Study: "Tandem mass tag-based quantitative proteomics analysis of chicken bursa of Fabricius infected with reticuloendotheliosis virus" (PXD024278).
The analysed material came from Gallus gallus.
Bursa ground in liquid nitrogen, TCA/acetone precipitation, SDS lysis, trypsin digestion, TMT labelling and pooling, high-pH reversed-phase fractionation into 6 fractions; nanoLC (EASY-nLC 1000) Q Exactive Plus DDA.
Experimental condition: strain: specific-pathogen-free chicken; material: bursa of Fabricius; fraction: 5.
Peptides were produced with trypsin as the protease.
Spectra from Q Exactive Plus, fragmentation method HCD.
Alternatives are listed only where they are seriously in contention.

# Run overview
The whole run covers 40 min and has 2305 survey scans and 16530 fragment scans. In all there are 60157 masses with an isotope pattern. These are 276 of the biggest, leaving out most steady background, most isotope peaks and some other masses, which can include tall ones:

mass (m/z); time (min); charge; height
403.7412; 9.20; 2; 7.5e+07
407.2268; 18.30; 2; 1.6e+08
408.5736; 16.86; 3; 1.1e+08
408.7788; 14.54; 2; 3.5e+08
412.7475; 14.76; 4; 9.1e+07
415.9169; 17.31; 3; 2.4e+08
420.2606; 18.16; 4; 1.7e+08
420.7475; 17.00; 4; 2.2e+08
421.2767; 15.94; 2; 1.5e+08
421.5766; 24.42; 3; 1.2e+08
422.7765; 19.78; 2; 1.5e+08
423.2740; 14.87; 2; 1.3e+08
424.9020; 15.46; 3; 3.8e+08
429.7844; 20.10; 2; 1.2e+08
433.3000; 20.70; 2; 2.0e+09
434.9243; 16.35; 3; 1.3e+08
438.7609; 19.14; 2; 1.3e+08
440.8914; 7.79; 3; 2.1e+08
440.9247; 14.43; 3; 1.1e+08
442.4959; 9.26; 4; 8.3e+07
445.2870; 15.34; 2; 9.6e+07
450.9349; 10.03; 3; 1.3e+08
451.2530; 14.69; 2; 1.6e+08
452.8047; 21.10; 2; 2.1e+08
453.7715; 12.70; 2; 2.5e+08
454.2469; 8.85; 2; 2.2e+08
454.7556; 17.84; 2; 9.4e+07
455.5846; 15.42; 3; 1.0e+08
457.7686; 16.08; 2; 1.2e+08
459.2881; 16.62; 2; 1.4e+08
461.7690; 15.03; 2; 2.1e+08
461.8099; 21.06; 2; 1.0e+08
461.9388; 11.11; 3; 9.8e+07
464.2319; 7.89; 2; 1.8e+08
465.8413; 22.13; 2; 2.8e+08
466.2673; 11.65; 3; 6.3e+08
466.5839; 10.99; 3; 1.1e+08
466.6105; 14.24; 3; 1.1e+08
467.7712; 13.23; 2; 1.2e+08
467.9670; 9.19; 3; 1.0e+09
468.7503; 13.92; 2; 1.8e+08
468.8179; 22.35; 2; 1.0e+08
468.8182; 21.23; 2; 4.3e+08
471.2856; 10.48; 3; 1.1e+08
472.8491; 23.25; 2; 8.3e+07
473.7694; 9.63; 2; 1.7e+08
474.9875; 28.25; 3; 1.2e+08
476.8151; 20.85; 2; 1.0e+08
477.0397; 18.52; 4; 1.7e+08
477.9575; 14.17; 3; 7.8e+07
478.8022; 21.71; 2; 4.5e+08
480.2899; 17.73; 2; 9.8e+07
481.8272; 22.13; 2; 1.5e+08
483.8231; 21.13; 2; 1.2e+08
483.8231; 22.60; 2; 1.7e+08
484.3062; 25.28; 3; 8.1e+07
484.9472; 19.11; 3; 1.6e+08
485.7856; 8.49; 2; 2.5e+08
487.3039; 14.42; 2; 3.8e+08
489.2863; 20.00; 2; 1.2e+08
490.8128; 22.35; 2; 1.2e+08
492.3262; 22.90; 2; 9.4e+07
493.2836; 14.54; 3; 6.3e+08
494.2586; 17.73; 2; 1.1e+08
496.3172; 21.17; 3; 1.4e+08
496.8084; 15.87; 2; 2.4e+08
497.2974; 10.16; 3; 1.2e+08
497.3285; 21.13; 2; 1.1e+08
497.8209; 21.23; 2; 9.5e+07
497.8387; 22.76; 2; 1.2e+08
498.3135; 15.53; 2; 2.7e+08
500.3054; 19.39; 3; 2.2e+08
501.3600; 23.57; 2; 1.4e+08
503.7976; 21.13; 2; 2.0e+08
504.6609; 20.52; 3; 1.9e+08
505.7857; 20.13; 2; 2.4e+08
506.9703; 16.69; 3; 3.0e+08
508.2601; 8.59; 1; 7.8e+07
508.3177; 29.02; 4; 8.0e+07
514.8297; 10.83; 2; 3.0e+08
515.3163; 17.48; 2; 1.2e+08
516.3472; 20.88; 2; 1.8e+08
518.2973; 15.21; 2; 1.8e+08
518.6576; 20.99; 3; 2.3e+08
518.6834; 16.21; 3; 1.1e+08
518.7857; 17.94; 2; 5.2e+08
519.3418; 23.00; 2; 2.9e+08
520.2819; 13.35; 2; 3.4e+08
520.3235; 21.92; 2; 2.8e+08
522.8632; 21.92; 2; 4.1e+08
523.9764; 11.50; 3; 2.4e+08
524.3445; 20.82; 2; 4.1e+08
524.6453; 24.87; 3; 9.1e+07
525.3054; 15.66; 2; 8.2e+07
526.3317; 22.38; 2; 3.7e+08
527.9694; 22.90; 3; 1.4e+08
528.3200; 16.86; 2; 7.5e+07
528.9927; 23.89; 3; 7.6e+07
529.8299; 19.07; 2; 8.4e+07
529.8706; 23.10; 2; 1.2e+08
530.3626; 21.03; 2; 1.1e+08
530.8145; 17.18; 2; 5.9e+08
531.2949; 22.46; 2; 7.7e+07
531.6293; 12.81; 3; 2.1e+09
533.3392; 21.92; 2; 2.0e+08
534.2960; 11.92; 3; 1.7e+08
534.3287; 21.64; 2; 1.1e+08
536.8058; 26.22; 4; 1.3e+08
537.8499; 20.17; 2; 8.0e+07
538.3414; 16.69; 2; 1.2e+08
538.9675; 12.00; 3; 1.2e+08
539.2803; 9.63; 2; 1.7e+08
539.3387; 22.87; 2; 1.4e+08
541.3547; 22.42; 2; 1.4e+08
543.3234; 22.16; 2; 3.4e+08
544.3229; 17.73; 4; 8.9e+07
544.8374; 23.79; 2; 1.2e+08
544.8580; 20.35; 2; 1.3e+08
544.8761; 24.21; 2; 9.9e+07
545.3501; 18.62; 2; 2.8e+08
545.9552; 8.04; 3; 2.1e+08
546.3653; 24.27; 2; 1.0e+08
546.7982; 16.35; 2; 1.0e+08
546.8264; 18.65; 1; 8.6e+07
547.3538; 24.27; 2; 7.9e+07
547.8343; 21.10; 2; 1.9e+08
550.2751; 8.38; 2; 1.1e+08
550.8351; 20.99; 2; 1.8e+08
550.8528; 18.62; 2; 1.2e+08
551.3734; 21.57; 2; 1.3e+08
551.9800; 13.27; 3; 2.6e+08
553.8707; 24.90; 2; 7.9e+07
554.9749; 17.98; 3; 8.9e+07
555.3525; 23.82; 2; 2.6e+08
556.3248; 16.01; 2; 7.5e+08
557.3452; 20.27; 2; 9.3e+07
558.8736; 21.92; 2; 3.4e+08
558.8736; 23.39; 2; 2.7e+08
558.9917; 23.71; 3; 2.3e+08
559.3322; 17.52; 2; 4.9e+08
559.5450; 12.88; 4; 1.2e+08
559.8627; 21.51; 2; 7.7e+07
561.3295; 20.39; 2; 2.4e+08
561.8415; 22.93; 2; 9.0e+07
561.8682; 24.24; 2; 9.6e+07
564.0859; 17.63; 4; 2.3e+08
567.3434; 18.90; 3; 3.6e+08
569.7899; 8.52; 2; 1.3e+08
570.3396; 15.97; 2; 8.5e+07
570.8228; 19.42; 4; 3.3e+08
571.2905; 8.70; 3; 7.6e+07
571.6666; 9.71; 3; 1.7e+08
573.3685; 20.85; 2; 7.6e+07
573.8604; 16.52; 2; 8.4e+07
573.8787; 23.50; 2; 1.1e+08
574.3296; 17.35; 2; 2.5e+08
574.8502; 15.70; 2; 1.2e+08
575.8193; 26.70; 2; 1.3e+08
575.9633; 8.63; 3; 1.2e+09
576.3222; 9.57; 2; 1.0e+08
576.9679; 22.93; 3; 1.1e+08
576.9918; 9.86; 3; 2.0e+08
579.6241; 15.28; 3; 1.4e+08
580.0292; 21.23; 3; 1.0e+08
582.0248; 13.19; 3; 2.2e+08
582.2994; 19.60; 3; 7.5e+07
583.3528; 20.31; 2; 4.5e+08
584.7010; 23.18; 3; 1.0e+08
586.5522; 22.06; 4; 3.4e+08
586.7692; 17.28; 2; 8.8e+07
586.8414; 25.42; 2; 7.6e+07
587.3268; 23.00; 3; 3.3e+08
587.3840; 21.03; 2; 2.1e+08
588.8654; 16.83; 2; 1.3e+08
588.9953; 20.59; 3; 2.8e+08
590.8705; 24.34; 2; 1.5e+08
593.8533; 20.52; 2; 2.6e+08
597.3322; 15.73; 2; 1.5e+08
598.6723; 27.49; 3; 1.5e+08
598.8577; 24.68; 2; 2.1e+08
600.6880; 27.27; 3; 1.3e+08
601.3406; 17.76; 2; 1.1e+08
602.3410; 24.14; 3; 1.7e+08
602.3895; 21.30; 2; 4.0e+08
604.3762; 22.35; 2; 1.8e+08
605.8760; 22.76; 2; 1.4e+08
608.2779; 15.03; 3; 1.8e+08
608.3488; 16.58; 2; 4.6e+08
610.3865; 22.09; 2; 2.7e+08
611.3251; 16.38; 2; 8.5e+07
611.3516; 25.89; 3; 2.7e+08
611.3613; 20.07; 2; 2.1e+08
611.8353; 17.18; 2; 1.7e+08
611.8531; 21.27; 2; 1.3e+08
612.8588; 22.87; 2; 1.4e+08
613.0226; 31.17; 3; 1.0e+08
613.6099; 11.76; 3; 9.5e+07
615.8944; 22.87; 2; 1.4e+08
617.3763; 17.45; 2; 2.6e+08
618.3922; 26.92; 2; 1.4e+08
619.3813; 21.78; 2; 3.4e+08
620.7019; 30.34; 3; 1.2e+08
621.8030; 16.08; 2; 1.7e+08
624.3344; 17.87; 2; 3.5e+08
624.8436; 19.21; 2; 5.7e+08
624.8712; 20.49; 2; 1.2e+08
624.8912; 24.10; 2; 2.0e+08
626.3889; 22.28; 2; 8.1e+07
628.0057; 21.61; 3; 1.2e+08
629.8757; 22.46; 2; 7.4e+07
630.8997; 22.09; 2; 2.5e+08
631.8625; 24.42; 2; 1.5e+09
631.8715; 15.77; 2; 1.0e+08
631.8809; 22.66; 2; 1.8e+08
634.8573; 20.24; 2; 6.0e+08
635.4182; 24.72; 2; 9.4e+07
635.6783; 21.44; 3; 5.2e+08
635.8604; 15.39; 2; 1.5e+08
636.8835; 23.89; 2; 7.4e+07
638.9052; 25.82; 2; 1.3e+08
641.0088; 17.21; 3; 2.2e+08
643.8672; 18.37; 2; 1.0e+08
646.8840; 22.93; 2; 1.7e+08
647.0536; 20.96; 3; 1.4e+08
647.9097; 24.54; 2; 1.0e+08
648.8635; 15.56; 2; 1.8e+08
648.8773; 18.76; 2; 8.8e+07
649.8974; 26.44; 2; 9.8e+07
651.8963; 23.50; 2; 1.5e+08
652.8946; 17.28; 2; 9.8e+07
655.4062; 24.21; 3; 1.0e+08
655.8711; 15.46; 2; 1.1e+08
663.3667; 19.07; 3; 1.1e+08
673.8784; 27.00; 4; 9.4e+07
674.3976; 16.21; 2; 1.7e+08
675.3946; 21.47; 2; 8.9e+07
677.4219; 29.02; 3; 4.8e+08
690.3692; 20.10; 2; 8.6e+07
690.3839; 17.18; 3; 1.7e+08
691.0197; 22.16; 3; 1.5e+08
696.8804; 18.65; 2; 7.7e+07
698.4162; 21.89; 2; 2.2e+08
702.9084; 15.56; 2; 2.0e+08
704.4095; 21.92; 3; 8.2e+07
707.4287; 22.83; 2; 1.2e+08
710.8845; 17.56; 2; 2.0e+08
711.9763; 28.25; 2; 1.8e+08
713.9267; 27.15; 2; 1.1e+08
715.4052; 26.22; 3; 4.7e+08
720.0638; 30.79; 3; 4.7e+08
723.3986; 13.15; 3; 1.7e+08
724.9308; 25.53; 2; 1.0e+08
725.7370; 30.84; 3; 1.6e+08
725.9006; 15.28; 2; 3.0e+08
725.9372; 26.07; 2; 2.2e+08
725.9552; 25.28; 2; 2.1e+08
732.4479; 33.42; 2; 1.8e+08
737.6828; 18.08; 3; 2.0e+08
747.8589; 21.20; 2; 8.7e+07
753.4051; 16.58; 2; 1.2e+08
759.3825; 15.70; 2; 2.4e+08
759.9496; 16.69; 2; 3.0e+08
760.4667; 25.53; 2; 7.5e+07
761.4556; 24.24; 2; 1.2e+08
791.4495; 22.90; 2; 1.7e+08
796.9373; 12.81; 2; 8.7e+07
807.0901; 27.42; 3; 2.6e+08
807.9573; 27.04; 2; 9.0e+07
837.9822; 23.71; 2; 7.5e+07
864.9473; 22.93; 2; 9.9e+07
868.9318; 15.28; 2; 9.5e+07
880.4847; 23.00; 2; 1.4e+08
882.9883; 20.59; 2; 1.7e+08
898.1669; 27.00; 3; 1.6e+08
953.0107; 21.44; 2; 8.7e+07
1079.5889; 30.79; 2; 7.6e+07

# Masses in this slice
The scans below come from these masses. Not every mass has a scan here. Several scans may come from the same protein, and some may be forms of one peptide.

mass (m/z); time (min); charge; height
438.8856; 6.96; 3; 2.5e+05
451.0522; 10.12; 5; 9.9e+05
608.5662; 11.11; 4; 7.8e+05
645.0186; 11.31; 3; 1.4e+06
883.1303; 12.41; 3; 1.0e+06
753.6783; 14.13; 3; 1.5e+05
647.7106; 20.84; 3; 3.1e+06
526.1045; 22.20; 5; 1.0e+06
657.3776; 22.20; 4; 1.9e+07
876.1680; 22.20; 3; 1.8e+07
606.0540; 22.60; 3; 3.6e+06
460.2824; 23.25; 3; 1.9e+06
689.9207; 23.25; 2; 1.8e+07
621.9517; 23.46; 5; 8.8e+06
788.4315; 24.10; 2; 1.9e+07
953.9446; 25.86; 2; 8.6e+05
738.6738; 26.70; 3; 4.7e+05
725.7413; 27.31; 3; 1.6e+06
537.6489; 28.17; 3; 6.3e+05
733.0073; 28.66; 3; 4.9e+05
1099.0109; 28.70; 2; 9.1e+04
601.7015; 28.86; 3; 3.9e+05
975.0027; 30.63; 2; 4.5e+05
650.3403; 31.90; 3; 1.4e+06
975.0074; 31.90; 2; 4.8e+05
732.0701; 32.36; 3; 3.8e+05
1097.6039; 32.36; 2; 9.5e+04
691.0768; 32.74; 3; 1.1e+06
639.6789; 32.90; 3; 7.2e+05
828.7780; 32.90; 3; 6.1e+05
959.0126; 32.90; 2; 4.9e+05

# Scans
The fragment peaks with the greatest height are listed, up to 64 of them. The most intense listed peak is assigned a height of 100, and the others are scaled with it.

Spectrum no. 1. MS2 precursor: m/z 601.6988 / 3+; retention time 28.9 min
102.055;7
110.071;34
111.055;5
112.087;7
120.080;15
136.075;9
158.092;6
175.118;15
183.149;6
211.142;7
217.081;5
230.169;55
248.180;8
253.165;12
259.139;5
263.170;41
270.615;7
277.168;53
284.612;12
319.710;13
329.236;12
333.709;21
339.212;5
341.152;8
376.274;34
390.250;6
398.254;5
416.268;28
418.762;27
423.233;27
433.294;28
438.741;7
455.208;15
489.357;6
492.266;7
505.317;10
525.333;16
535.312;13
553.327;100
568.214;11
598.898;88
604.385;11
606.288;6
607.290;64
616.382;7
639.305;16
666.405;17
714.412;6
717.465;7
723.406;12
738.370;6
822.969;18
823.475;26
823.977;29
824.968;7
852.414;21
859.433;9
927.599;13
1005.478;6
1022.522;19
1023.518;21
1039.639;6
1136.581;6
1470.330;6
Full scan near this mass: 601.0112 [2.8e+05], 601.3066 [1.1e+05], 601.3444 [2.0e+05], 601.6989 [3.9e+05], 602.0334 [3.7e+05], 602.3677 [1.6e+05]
Fragment annotation:
102.055  imm E
112.087  imm R-NH3
120.080  imm F
230.169  cleaved tag
253.165  y2^2
376.274  y1
438.741  b5^2
492.266  b2
505.317  y2
598.898  y8^2
604.385  y3
607.290  b3
714.412  b10^2
717.465  y4
927.599  y6
Matches:
#1 [TMT6plex]-FDN[Deamidated]LRPLIVEK[TMT6plex]	high

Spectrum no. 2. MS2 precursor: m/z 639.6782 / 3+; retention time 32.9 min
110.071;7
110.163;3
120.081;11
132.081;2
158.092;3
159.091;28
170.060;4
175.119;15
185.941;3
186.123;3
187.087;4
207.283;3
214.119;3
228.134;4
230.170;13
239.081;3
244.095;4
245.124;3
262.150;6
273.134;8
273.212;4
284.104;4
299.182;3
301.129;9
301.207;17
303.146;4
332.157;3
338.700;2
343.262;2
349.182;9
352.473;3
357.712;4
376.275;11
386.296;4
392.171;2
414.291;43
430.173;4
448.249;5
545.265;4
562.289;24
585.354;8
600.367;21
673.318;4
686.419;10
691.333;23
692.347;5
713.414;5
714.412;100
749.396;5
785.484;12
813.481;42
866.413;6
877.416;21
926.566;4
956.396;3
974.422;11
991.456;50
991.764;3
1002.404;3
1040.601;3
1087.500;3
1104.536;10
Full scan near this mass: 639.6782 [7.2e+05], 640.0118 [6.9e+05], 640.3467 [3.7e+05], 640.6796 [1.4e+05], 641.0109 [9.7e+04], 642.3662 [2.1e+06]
Fragment annotation:
158.092  y1-NH3
159.091  imm W
175.119  y1
186.123  internal NV-CO
214.119  internal NV
228.134  internal IN
230.170  cleaved tag
245.124  y2-NH3
262.150  y2
273.134  y5-NH3^2
273.212  a1
301.129  internal WN
301.207  b1
332.157  y3-NH3
349.182  y3
386.296  a2
414.291  b2
430.173  internal NWE
448.249  y4
545.265  y5-NH3
562.289  y5
600.367  b3
673.318  y6-H2O
686.419  a4
691.333  y6
714.412  b4
785.484  a5
813.481  b5
877.416  y7
926.566  b6
974.422  y8-NH3
991.456  y8
1040.601  b7
1087.500  y9-NH3
1104.536  y9
Matches:
#1 [TMT6plex]-AIWNVINWENVSSR	high

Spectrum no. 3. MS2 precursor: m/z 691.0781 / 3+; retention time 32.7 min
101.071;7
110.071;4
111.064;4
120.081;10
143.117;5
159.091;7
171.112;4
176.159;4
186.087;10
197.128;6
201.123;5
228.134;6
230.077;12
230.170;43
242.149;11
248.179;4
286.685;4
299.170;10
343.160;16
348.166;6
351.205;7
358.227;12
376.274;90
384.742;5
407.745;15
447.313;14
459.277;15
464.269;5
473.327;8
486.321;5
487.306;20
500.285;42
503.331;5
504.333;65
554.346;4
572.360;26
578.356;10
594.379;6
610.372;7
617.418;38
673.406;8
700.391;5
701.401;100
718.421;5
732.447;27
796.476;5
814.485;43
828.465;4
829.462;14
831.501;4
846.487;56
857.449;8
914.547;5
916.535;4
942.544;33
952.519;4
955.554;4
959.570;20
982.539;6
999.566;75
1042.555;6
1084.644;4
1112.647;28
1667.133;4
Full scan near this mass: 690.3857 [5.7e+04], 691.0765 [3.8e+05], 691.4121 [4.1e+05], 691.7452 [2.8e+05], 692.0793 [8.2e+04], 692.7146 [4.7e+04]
Fragment annotation:
101.071  imm Q
143.117  internal GL-CO
171.112  internal GL
186.087  internal QG
228.134  internal IN
230.077  internal ND
230.170  cleaved tag
242.149  internal LQ
299.170  internal LQG
343.160  internal IND
358.227  b1
376.274  y1
459.277  b2
486.321  y2-H2O
487.306  y2-NH3
504.333  y2
554.346  b3-H2O
572.360  b3
617.418  y3
673.406  a4
701.401  b4
732.447  y4
796.476  b5-H2O
814.485  b5
829.462  y5-NH3
846.487  y5
914.547  a6
942.544  b6
959.570  y6
982.539  b7-NH3
999.566  b7
1112.647  b8
Matches:
#1 [TMT6plex]-QTLELQGLINDLQK[TMT6plex]	high

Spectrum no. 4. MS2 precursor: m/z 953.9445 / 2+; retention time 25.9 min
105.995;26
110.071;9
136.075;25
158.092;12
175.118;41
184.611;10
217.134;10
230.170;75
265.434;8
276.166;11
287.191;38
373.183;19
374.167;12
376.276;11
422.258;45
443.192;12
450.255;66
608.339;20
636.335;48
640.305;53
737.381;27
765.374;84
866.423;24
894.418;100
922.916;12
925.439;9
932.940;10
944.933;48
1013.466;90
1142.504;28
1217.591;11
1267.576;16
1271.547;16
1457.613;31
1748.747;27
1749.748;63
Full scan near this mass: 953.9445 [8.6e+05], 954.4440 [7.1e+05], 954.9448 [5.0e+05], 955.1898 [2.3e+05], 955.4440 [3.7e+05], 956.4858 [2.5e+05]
Fragment annotation:
136.075  imm Y
158.092  y1-NH3
175.118  y1
230.170  cleaved tag
276.166  y2
287.191  b1
373.183  y3-NH3
374.167  internal EPF
422.258  a2
450.255  b2
608.339  a3
636.335  b3
640.305  y5
737.381  a4
765.374  b4
866.423  a5
894.418  b5
944.933  parent-H2O^2
1013.466  y8
1142.504  y9
1267.576  b8
1271.547  y10
1457.613  y11
Matches:
#1 [TMT6plex]-GYWEEPFESYNTR	high

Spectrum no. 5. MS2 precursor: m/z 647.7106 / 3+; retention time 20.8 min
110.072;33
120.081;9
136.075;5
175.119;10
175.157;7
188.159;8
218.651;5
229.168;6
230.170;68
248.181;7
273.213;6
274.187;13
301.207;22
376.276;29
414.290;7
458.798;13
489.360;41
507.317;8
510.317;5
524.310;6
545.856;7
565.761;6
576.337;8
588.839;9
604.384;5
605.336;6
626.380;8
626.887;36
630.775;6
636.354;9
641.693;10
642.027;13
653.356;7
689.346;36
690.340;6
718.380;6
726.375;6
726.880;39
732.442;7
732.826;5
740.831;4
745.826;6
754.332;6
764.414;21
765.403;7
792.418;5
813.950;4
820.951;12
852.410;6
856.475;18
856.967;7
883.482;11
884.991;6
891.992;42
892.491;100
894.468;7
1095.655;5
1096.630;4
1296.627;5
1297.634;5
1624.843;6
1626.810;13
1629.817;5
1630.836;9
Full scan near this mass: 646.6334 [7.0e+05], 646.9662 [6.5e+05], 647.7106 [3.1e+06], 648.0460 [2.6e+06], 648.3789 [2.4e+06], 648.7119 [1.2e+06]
Fragment annotation:
136.075  imm Y
230.170  cleaved tag
273.213  a1
301.207  b1
376.276  y1
414.290  b2
489.360  y2
604.384  y3
605.336  b6^2
626.887  y6^2
636.354  internal DYK[TMT6plex]
642.027  parent-NH3^3
689.346  b4
726.880  b8^2
732.442  y4
764.414  y8^2
820.951  y9^2
852.410  b5
Matches:
#1 [TMT6plex]-ALC[Carbamidomethyl]DYK[TMT6plex]QDLK[TMT6plex]	high

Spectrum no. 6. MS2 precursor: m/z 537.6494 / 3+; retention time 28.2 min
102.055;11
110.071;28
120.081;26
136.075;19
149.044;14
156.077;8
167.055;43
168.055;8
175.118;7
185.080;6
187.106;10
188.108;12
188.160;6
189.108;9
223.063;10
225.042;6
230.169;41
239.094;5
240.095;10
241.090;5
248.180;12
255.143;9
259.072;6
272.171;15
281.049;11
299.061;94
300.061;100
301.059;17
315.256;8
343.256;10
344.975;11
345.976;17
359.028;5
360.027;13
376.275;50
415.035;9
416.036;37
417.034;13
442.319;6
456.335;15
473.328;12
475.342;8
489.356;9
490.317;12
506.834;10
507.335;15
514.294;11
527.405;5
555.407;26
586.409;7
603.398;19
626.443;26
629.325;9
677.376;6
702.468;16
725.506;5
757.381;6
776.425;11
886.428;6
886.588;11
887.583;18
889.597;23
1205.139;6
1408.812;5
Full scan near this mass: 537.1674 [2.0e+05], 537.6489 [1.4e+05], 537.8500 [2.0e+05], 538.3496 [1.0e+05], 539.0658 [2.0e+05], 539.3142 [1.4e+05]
Fragment annotation:
102.055  imm E
175.118  y1
230.169  cleaved tag
255.143  y2-NH3
272.171  y2
315.256  a1
343.256  b1
456.335  b2
514.294  y4
527.405  a3
555.407  b3
626.443  b4
629.325  y5
725.506  b5
757.381  y6
886.428  y7
Matches:
#1 [TMT6plex]-LIVAVEQDEIPR	high

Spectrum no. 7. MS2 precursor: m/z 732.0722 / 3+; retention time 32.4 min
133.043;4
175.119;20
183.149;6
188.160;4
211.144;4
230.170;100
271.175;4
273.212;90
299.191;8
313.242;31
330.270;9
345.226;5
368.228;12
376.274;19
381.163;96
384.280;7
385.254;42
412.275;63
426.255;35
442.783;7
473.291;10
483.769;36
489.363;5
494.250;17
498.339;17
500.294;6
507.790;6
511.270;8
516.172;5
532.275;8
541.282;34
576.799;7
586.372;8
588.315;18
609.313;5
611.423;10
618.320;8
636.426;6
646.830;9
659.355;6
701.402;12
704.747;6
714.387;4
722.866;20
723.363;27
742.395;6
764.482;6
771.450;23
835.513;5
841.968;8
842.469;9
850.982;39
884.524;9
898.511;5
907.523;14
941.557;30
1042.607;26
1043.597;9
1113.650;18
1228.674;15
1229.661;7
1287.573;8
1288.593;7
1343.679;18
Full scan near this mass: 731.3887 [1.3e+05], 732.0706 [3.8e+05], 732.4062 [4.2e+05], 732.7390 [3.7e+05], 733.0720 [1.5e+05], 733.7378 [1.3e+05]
Fragment annotation:
133.043  imm C(cam)
175.119  y1
183.149  internal LP-CO
211.144  internal LP
230.170  cleaved tag
271.175  y2-NH3
368.228  y3-NH3
381.163  b1
385.254  y3
426.255  b3^2
473.291  internal K[TMT6plex]D
483.769  b4^2
494.250  b2
498.339  y4
532.275  b5-H2O^2
541.282  b5^2
576.799  b6^2
586.372  internal IK[TMT6plex]D
588.315  internal K[TMT6plex]DD
611.423  y5
618.320  b7-H2O^2
646.830  b8-H2O^2
659.355  internal K[TMT6plex]DDA
701.402  internal IK[TMT6plex]DD
771.450  y6
841.968  y13-H2O^2
842.469  y13-NH3^2
850.982  y13^2
898.511  y14-H2O^2
907.523  y14^2
941.557  y8
1042.607  y9
1113.650  y10
1228.674  y11
Matches:
#1 [TMT6plex]-C[Trioxidation]IK[TMT6plex]DDATGLC[Carbamidomethyl]LLPLR	fairly high

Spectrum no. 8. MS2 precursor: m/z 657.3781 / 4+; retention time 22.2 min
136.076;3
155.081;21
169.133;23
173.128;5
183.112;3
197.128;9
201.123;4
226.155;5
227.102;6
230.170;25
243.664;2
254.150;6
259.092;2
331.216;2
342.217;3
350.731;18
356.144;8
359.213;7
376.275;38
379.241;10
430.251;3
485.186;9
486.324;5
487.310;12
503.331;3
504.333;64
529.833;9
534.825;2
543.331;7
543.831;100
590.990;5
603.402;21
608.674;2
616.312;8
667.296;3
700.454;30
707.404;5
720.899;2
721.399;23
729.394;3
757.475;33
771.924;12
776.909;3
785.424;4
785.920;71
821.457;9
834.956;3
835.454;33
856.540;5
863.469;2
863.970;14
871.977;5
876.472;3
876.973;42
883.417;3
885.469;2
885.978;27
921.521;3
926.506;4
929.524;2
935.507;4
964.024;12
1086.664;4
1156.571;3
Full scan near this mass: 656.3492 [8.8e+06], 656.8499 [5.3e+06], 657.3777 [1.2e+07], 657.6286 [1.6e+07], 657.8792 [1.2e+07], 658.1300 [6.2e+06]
Fragment annotation:
155.081  internal GP
169.133  internal PV-CO
173.128  internal VT-CO
183.112  internal VT-H2O
197.128  internal PV
201.123  internal VT
227.102  internal PE
230.170  cleaved tag
254.150  internal VGP
259.092  internal EE
331.216  a1
342.217  y4-NH3^2
350.731  y4^2
356.144  internal PEE
359.213  b1
376.275  y1
379.241  y5^2
430.251  b2
485.186  internal PEEE
486.324  y2-H2O
487.310  y2-NH3
504.333  y2
534.825  b6-H2O^2
543.831  b6^2
603.402  y3
616.312  b4
700.454  y4
721.399  b9^2
729.394  b5
757.475  y5
776.909  b10-H2O^2
785.920  b10^2
835.454  b11^2
856.540  y6
876.973  b12-H2O^2
885.978  b12^2
926.506  b13-H2O^2
935.507  b13^2
964.024  b14^2
1086.664  b6
Matches:
#1 [TMT6plex]-EAGELK[TMT6plex]PEEEVTVGPVQK[TMT6plex]	high

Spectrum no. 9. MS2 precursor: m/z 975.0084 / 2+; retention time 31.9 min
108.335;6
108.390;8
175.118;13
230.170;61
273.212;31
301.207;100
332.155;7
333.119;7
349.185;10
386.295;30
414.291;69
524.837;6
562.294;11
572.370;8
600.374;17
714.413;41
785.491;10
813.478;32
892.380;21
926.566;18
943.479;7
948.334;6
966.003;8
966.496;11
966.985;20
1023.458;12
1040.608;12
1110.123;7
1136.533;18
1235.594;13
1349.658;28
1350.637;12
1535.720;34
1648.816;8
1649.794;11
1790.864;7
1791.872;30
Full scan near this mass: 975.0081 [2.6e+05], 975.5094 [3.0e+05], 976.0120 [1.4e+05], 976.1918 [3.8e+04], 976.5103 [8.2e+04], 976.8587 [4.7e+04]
Relative to scan 2, this peptide measures about 31.99 Da heavier. The peaks in common include that scan's b3, b4, b5, b6, b7, y1, y3 and y5. Moved by the same mass: scan 2's y8 to 1023.458, y9 to 1136.533.
Fragment annotation:
175.118  y1
230.170  cleaved tag
273.212  a1
301.207  b1
332.155  y3-NH3
333.119  internal NW[Dioxidation]
349.185  y3
386.295  a2
414.291  b2
562.294  y5
572.370  a3
600.374  b3
714.413  b4
785.491  a5
813.478  b5
892.380  y7-NH3
926.566  b6
966.003  parent-H2O^2
966.496  parent-NH3^2
1023.458  y8
1040.608  b7
1136.533  y9
1235.594  y10
1349.658  y11
1535.720  y12
1648.816  y13
Matches:
#1 [TMT6plex]-AIWNVINW[Dioxidation]ENVSSR	fairly high

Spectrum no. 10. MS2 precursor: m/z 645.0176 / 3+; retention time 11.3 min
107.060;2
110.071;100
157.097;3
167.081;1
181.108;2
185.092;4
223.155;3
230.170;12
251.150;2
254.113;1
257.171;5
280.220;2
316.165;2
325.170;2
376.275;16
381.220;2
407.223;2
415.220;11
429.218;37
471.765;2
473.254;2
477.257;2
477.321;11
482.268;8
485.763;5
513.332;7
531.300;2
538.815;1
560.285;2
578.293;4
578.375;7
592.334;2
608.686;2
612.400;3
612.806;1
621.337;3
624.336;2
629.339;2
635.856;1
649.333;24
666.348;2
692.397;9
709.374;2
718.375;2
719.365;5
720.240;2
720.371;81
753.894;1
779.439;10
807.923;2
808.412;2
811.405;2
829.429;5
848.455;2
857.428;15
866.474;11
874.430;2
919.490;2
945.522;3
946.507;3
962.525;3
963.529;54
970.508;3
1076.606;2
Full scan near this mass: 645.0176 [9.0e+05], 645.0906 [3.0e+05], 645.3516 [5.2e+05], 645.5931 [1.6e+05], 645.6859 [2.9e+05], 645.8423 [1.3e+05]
Fragment annotation:
110.071  imm H
157.097  internal PS-CO
167.081  internal PS-H2O
185.092  internal PS
223.155  internal HL-CO
230.170  cleaved tag
251.150  internal HL
376.275  y1
381.220  y5-H2O^2
429.218  b7^2
473.254  b3-H2O
477.321  y2
482.268  y7^2
485.763  b8^2
538.815  y8^2
560.285  b4-H2O
578.293  b4
578.375  y3
621.337  a5
649.333  b5
720.371  b6
779.439  y5
829.429  a7
848.455  y6-H2O
857.428  b7
866.474  y6
945.522  y7-H2O
946.507  y7-NH3
963.529  y7
970.508  b8
1076.606  y8
Matches:
#1 [TMT6plex]-SSSSAAHLPSSNTTK[TMT6plex]	high

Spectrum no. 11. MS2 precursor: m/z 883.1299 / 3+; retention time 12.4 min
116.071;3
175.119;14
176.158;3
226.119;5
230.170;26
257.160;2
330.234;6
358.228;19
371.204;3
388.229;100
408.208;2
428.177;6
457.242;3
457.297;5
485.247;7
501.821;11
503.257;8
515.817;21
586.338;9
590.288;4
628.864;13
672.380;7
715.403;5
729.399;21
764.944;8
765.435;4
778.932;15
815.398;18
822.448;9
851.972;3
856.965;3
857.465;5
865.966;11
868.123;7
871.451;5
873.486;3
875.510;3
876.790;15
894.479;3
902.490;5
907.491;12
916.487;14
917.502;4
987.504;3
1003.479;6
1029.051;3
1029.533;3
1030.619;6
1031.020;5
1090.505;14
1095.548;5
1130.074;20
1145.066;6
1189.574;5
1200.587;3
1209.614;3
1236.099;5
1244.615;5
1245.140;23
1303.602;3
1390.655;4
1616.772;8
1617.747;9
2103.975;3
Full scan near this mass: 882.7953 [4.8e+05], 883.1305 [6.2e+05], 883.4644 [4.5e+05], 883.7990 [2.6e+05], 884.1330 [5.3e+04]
Fragment annotation:
175.119  y1
226.119  internal PQ
230.170  cleaved tag
257.160  y2-NH3
330.234  a1
358.228  b1
371.204  y4-NH3
388.229  y4
408.208  y8^2
428.177  internal PESN
457.297  b2
503.257  y5
515.817  b5^2
586.338  b3
590.288  y6
628.864  b7^2
672.380  b8^2
729.399  b9^2
778.932  b10^2
815.398  y8
822.448  b11^2
856.965  b12-H2O^2
857.465  b12-NH3^2
865.966  b12^2
876.790  parent-H2O^3
907.491  b13-H2O^2
916.487  b13^2
987.504  y17^2
1003.479  y10
1029.051  b15^2
1030.619  b5
1031.020  y18^2
1090.505  y11
1095.548  y19^2
1130.074  b17^2
1145.066  y20^2
1189.574  y12
1303.602  y13
1390.655  y14
Matches:
#1 [TMT6plex]-QVESK[TMT6plex]PESNVSSTPQSN[Deamidated]GGVR at M+1	fairly high

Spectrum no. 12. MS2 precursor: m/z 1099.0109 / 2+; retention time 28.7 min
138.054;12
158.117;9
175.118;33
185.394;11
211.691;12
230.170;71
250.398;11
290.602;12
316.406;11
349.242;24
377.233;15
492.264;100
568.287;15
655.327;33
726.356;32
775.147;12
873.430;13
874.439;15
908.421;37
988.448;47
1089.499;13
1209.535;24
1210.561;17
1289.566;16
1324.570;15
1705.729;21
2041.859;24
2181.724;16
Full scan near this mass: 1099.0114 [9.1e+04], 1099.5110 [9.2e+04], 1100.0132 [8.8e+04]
Fragment annotation:
175.118  y1
230.170  cleaved tag
349.242  a1
377.233  b1
492.264  b2
568.287  y4
655.327  b3
726.356  b4
873.430  b5
874.439  b5+i
908.421  y7
988.448  b6
1209.535  y10
1289.566  b9
1324.570  y11
1705.729  y14
Matches:
#1 [TMT6plex]-FDYAFDETAPNEMVYR	high

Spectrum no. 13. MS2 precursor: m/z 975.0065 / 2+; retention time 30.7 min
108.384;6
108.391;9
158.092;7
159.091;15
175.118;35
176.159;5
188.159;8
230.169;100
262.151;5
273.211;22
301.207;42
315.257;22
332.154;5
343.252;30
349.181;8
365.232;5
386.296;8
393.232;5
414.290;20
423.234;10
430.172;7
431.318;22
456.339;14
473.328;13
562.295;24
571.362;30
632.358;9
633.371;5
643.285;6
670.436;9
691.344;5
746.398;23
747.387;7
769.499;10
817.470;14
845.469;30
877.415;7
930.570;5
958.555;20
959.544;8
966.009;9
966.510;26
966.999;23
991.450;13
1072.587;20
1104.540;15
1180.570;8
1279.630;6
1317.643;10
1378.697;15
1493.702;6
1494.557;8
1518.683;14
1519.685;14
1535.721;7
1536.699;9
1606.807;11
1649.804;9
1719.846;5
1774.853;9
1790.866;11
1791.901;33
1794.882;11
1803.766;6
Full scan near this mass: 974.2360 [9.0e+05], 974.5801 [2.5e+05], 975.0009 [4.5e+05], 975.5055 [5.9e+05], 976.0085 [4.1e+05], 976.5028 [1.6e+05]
The same precursor as scan 9. A modification may sit on another residue here, which would move the fragments between the two sites. Shared peaks include scan 9's b1, b2, y1, y3, y5 and y12.
Fragment annotation:
158.092  y1-NH3
159.091  imm W
175.118  y1
230.169  cleaved tag
262.151  y2
273.211  a1
301.207  b1
332.154  y3-NH3
349.181  y3
386.296  a2
414.290  b2
430.172  internal NWE
562.295  y5
632.358  b3
746.398  b4
817.470  a5
845.469  b5
877.415  y7
958.555  b6
966.009  parent-H2O^2
991.450  y8
1072.587  b7
1104.540  y9
1317.643  y11
1518.683  y12-NH3
1519.685  y12-NH3+i
1535.721  y12
Matches:
#1 [TMT6plex]-AIW[Dioxidation]NVINWENVSSR	fairly high

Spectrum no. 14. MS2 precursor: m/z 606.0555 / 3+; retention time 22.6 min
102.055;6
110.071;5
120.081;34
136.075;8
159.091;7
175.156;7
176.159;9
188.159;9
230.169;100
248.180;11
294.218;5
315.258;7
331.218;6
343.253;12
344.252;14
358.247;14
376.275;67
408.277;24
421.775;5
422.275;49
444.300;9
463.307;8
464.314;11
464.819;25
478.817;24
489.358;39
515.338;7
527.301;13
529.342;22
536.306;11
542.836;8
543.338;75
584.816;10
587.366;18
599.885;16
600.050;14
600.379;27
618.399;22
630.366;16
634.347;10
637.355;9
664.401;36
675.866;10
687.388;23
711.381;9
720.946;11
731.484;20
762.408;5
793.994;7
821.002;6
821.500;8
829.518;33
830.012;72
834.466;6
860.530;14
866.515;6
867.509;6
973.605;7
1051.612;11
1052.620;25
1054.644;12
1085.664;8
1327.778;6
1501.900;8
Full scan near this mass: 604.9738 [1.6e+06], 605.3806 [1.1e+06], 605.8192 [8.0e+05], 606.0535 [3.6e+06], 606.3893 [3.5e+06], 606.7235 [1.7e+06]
Fragment annotation:
102.055  imm E
230.169  cleaved tag
294.218  b1^2
358.247  b2^2
376.275  y1
422.275  b3^2
478.817  b4^2
489.358  y2
543.338  b5^2
599.885  b6^2
600.050  parent-H2O^3
600.379  parent-NH3^3
618.399  y3
664.401  b7^2
720.946  b8^2
731.484  y4
860.530  y5
973.605  y6
1085.664  b5
1327.778  b7
Matches:
#1 [TMT6plex]-K[TMT6plex]QQLEIELK[TMT6plex]	high

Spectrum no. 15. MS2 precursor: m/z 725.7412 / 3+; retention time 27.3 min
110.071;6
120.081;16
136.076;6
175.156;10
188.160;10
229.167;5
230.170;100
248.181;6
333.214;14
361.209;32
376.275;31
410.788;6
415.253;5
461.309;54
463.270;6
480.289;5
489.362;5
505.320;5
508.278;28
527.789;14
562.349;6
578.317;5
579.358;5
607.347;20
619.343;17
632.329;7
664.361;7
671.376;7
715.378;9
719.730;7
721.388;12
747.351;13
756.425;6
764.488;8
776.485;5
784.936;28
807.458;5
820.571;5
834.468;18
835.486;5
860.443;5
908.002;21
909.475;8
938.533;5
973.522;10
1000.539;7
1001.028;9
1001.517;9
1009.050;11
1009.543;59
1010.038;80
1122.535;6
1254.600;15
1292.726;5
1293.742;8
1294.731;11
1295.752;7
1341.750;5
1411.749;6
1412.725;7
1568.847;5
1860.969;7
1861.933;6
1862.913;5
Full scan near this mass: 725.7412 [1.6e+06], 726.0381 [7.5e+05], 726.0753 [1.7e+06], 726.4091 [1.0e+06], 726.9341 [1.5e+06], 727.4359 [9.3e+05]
Fragment annotation: no ion series assigned
Matches: none found

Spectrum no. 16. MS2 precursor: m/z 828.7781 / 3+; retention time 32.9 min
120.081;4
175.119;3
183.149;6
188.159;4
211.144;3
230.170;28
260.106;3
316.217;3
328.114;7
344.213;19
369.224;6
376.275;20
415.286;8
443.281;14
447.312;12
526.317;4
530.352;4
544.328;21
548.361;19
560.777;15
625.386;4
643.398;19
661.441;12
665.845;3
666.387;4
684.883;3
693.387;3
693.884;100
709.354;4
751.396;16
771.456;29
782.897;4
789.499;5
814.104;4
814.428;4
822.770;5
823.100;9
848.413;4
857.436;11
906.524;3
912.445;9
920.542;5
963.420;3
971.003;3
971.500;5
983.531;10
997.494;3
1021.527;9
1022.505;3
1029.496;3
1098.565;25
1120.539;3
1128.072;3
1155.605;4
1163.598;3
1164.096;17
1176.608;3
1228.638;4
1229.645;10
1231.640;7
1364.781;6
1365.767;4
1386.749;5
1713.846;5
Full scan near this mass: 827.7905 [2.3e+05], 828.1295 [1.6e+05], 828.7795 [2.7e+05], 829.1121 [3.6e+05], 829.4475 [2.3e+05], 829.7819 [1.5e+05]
Fragment annotation: no ion series assigned
Matches: unassigned

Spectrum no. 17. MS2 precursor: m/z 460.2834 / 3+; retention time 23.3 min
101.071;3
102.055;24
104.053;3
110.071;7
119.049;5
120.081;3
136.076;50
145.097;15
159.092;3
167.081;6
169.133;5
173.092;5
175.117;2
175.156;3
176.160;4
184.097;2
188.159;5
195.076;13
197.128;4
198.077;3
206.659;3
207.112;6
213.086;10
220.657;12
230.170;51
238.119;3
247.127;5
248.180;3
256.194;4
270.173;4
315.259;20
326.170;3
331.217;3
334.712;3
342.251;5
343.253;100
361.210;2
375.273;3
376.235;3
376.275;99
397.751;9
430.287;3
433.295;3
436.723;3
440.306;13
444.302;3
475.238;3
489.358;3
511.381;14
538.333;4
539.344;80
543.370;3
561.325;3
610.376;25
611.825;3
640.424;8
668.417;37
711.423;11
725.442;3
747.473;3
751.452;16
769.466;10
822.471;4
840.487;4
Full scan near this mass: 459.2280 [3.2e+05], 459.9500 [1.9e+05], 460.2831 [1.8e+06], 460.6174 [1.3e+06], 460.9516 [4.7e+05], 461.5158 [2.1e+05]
Fragment annotation:
102.055  imm E
136.076  imm Y
145.097  internal TA-CO
169.133  internal PV-CO
173.092  internal TA
197.128  internal PV
230.170  cleaved tag
270.173  y2^2
315.259  a1
326.170  internal PVE
343.253  b1
376.275  y1
440.306  b2
511.381  a3
539.344  y2
610.376  y3
640.424  a4
668.417  b4
711.423  y4
751.452  b5-H2O
769.466  b5
Matches:
#1 [TMT6plex]-LPVETAYK[TMT6plex]	high

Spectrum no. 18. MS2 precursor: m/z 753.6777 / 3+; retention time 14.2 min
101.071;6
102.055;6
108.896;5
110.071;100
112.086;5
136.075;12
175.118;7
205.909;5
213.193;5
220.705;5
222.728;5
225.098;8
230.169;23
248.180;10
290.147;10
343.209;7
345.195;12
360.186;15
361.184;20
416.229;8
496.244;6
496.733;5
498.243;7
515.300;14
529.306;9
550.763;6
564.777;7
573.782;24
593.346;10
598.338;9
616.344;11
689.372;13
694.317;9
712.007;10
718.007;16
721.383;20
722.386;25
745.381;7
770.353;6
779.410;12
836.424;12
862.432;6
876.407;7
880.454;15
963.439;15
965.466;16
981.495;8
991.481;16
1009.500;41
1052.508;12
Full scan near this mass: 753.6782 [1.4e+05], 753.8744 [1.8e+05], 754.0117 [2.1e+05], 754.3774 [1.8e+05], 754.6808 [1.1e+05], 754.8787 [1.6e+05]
Fragment annotation: no ion series assigned
Matches: unknown

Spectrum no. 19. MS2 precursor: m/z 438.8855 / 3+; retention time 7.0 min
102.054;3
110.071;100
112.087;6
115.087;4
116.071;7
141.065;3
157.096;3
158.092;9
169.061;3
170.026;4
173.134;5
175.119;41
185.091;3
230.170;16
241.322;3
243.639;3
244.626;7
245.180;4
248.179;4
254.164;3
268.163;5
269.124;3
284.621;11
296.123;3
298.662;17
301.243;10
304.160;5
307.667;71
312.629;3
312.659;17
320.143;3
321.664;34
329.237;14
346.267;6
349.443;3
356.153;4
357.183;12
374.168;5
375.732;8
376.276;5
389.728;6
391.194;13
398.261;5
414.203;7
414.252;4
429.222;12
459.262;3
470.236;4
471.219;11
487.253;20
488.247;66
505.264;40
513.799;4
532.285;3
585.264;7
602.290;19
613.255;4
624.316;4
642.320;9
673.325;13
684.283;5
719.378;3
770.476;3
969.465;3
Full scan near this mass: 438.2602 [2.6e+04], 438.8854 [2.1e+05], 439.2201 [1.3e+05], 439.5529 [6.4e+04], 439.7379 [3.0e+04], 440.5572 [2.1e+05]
Fragment annotation:
102.054  imm E
110.071  imm H
112.087  imm R-NH3
157.096  internal PS-CO
158.092  y1-NH3
175.119  y1
185.091  internal PS
230.170  cleaved tag
244.626  y4^2
301.243  a1
304.160  y2
312.659  b3-H2O^2
321.664  b3^2
329.237  b1
357.183  b4^2
374.168  y3-NH3
391.194  y3
414.203  b5^2
470.236  y4-H2O
471.219  y4-NH3
488.247  y4
585.264  y5-NH3
602.290  y5
624.316  b3-H2O
642.320  b3
673.325  y6
Matches:
#1 [TMT6plex]-VC[Carbamidomethyl]H[Oxidation]ANPSER	medium

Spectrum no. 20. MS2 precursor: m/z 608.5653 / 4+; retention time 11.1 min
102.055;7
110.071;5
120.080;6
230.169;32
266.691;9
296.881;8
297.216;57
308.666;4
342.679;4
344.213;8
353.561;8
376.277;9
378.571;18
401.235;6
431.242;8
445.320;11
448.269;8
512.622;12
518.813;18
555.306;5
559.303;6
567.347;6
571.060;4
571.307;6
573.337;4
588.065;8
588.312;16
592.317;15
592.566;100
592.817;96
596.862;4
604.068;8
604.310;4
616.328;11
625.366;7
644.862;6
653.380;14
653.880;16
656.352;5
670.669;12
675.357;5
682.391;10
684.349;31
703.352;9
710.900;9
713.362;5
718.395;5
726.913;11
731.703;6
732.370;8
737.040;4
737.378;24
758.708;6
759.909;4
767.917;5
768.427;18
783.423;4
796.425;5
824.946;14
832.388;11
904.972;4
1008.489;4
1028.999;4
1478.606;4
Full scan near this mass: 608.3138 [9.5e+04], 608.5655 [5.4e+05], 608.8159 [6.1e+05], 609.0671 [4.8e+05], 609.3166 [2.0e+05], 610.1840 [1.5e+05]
Fragment annotation:
102.055  imm E
120.080  imm F
230.169  cleaved tag
266.691  y2^2
297.216  y3^3
344.213  b1
376.277  y1
378.571  y5^3
431.242  b2
445.320  y3^2
559.303  b3
567.347  y5^2
592.566  parent-CH4SO^4
592.817  parent-CH4SO^4+i
604.068  parent-H2O^4
604.310  parent-NH3^4
616.328  b4
644.862  y7-NH3^2
653.380  y7^2
653.880  y7^2+i
675.357  a5
703.352  b5
718.395  y8-NH3^2
726.913  y8^2
832.388  b6
Matches:
#1 [TMT6plex]-NSQGSEM[Oxidation]FGDEDK[TMT6plex]RK[TMT6plex]	high

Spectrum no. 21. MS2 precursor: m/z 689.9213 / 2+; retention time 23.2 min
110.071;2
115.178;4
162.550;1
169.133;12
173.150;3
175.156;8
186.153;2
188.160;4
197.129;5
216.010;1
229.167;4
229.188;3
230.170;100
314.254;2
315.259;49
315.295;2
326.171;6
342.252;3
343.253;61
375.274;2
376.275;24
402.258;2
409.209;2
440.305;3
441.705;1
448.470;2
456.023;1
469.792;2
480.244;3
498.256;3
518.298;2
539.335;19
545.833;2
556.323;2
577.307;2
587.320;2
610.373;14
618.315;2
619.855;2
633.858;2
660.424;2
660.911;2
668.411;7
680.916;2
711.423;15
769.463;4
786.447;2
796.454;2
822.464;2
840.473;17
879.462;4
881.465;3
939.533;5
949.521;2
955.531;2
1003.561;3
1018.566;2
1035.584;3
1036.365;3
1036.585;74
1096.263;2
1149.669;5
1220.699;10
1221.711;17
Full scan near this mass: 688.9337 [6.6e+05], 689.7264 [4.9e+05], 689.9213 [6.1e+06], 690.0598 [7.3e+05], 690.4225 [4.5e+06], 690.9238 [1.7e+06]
The same neutral mass as scan 17, at another charge and at about the same time. The peaks in common include scan 17's b1, b2, b4, b5, y1, y2, y3 and y4.
Fragment annotation:
169.133  internal PV-CO
197.129  internal PV
230.170  cleaved tag
315.259  a1
326.171  internal PVE
343.253  b1
376.275  y1
440.305  b2
498.256  internal PVETA
539.335  y2
610.373  y3
668.411  b4
680.916  parent-H2O^2
711.423  y4
769.463  b5
939.533  y6
1003.561  b7
1018.566  y7-H2O
1036.585  y7
Matches:
#1 [TMT6plex]-LPVETAYK[TMT6plex]	high

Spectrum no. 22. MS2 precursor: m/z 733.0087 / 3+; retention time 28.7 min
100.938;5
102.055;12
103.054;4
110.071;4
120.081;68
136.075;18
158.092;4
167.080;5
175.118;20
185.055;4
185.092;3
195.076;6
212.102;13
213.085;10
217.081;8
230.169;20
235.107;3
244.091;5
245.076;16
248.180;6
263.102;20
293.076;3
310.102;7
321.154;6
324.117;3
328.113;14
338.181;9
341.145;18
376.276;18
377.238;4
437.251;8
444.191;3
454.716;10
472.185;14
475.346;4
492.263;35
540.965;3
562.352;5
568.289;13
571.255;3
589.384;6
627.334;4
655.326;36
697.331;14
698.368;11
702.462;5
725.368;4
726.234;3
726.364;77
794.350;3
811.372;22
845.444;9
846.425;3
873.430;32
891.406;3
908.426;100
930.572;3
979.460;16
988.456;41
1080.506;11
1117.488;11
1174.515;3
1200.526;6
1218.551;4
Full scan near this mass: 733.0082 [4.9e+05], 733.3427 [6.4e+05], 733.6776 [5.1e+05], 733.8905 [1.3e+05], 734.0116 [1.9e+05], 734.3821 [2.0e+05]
Same neutral mass as scan 12, at another charge and at about the same time. Recurring here: that scan's b2, b3, b4, b5, b6, y1, y4 and y7.
Fragment annotation:
102.055  imm E
120.081  imm F
136.075  imm Y
158.092  y1-NH3
175.118  y1
212.102  internal PN
217.081  internal DE-CO
230.169  cleaved tag
235.107  internal YA
244.091  internal NE
245.076  internal DE
263.102  internal FD
321.154  y2-NH3
338.181  y2
341.145  internal PNE
377.238  b1
437.251  y3
454.716  y7^2
472.185  internal PNEM
492.263  b2
568.289  y4
571.255  internal PNEMV
627.334  a3
655.326  b3
697.331  y5
698.368  a4
726.364  b4
794.350  y6-NH3
811.372  y6
873.430  b5
891.406  y7-NH3
908.426  y7
979.460  y8
988.456  b6
1080.506  y9
1200.526  b8-H2O
1218.551  b8
Matches:
#1 [TMT6plex]-FDYAFDETAPNEMVYR	high

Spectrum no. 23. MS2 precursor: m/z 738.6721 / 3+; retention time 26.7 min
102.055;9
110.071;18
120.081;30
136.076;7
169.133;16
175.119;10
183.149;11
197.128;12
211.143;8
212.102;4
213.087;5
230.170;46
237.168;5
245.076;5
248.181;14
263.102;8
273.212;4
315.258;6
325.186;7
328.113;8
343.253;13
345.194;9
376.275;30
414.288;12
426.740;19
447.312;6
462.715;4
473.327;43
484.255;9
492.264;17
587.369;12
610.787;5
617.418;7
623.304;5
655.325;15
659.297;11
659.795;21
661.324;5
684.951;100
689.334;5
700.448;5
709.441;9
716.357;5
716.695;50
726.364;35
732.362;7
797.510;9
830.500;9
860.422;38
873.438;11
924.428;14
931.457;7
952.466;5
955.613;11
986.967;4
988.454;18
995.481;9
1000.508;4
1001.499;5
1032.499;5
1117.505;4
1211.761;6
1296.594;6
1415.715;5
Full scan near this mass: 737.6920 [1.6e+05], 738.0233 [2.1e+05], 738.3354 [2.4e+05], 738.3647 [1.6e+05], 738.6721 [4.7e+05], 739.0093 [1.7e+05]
Fragment annotation:
102.055  imm E
120.081  imm F
136.076  imm Y
175.119  y1
230.170  cleaved tag
462.715  y7^2
492.264  b2
655.325  b3
726.364  b4
860.422  y7-CH4SO
873.438  b5
924.428  y7
931.457  y8-CH4SO
988.454  b6
995.481  y8
1117.505  b7
Matches:
#1 [TMT6plex]-FDYAFDETAPNEM[Oxidation]VYR at M+1	fairly high

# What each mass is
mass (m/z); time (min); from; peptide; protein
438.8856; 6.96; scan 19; [TMT6plex]-VC[Carbamidomethyl]H[Oxidation]ANPSER (uncertain); COPB1, if the peptide is right
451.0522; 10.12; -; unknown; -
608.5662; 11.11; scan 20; [TMT6plex]-NSQGSEM[Oxidation]FGDEDK[TMT6plex]RK[TMT6plex]; DSP
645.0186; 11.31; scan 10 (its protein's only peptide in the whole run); [TMT6plex]-SSSSAAHLPSSNTTK[TMT6plex]; NRK (rests on one peptide)
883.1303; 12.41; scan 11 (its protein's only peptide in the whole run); [TMT6plex]-QVESK[TMT6plex]PESNVSSTPQSN[Deamidated]GGVR at M+1; RACGAP1 (rests on one peptide)
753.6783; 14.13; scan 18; unknown; -
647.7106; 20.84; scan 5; [TMT6plex]-ALC[Carbamidomethyl]DYK[TMT6plex]QDLK[TMT6plex]; DSP
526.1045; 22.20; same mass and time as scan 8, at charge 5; [TMT6plex]-EAGELK[TMT6plex]PEEEVTVGPVQK[TMT6plex]; COPB1
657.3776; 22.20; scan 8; [TMT6plex]-EAGELK[TMT6plex]PEEEVTVGPVQK[TMT6plex]; COPB1
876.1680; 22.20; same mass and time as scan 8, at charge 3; [TMT6plex]-EAGELK[TMT6plex]PEEEVTVGPVQK[TMT6plex]; COPB1
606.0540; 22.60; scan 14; [TMT6plex]-K[TMT6plex]QQLEIELK[TMT6plex]; DSP
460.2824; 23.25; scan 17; [TMT6plex]-LPVETAYK[TMT6plex]; DSP
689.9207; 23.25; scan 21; [TMT6plex]-LPVETAYK[TMT6plex]; DSP
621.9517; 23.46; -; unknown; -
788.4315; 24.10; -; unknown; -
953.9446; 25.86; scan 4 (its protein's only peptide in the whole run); [TMT6plex]-GYWEEPFESYNTR; SPIA1 (rests on one peptide)
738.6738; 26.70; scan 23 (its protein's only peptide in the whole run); [TMT6plex]-FDYAFDETAPNEM[Oxidation]VYR at M+1; KIF2A (rests on one peptide)
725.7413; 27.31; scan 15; unknown; -
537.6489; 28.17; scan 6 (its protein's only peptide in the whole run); [TMT6plex]-LIVAVEQDEIPR; L2HGDH (rests on one peptide)
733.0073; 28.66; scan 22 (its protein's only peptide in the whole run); [TMT6plex]-FDYAFDETAPNEMVYR; KIF2A (rests on one peptide)
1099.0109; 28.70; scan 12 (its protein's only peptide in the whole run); [TMT6plex]-FDYAFDETAPNEMVYR; KIF2A (rests on one peptide)
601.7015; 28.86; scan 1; [TMT6plex]-FDN[Deamidated]LRPLIVEK[TMT6plex]; COPB1
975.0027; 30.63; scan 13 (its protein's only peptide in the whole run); [TMT6plex]-AIW[Dioxidation]NVINWENVSSR; a variant or close relative of MNSOD (rests on one peptide)
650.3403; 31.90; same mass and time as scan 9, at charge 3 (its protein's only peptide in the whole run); [TMT6plex]-AIWNVINW[Dioxidation]ENVSSR; a variant or close relative of MNSOD (rests on one peptide)
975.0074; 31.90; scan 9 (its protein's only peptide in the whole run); [TMT6plex]-AIWNVINW[Dioxidation]ENVSSR; a variant or close relative of MNSOD (rests on one peptide)
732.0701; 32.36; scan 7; [TMT6plex]-C[Trioxidation]IK[TMT6plex]DDATGLC[Carbamidomethyl]LLPLR; DSP
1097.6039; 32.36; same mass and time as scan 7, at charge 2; [TMT6plex]-C[Trioxidation]IK[TMT6plex]DDATGLC[Carbamidomethyl]LLPLR; DSP
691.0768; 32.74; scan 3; [TMT6plex]-QTLELQGLINDLQK[TMT6plex]; DSP
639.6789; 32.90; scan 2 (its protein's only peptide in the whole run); [TMT6plex]-AIWNVINWENVSSR; a variant or close relative of MNSOD (rests on one peptide)
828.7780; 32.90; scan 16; unknown; -
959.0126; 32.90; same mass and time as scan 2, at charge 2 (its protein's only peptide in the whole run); [TMT6plex]-AIWNVINWENVSSR; a variant or close relative of MNSOD (rests on one peptide)

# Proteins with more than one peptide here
- Scans 1 and 8: 2 peptides of Coatomer subunit beta (COPB1, Q5ZIA5). These scans cover residues 431-441 and 496-513 of its 953 residues. Scan 19 may belong here too.
- Scans 3, 5, 7, 14, 17, 20 and 21: 6 peptides of Desmoplakin (DSP, A0A8V0Y884). These scans cover residues 472-481, 600-614, 1449-1457, 1766-1779, 2390-2397 and 2437-2451 of its 2861 residues.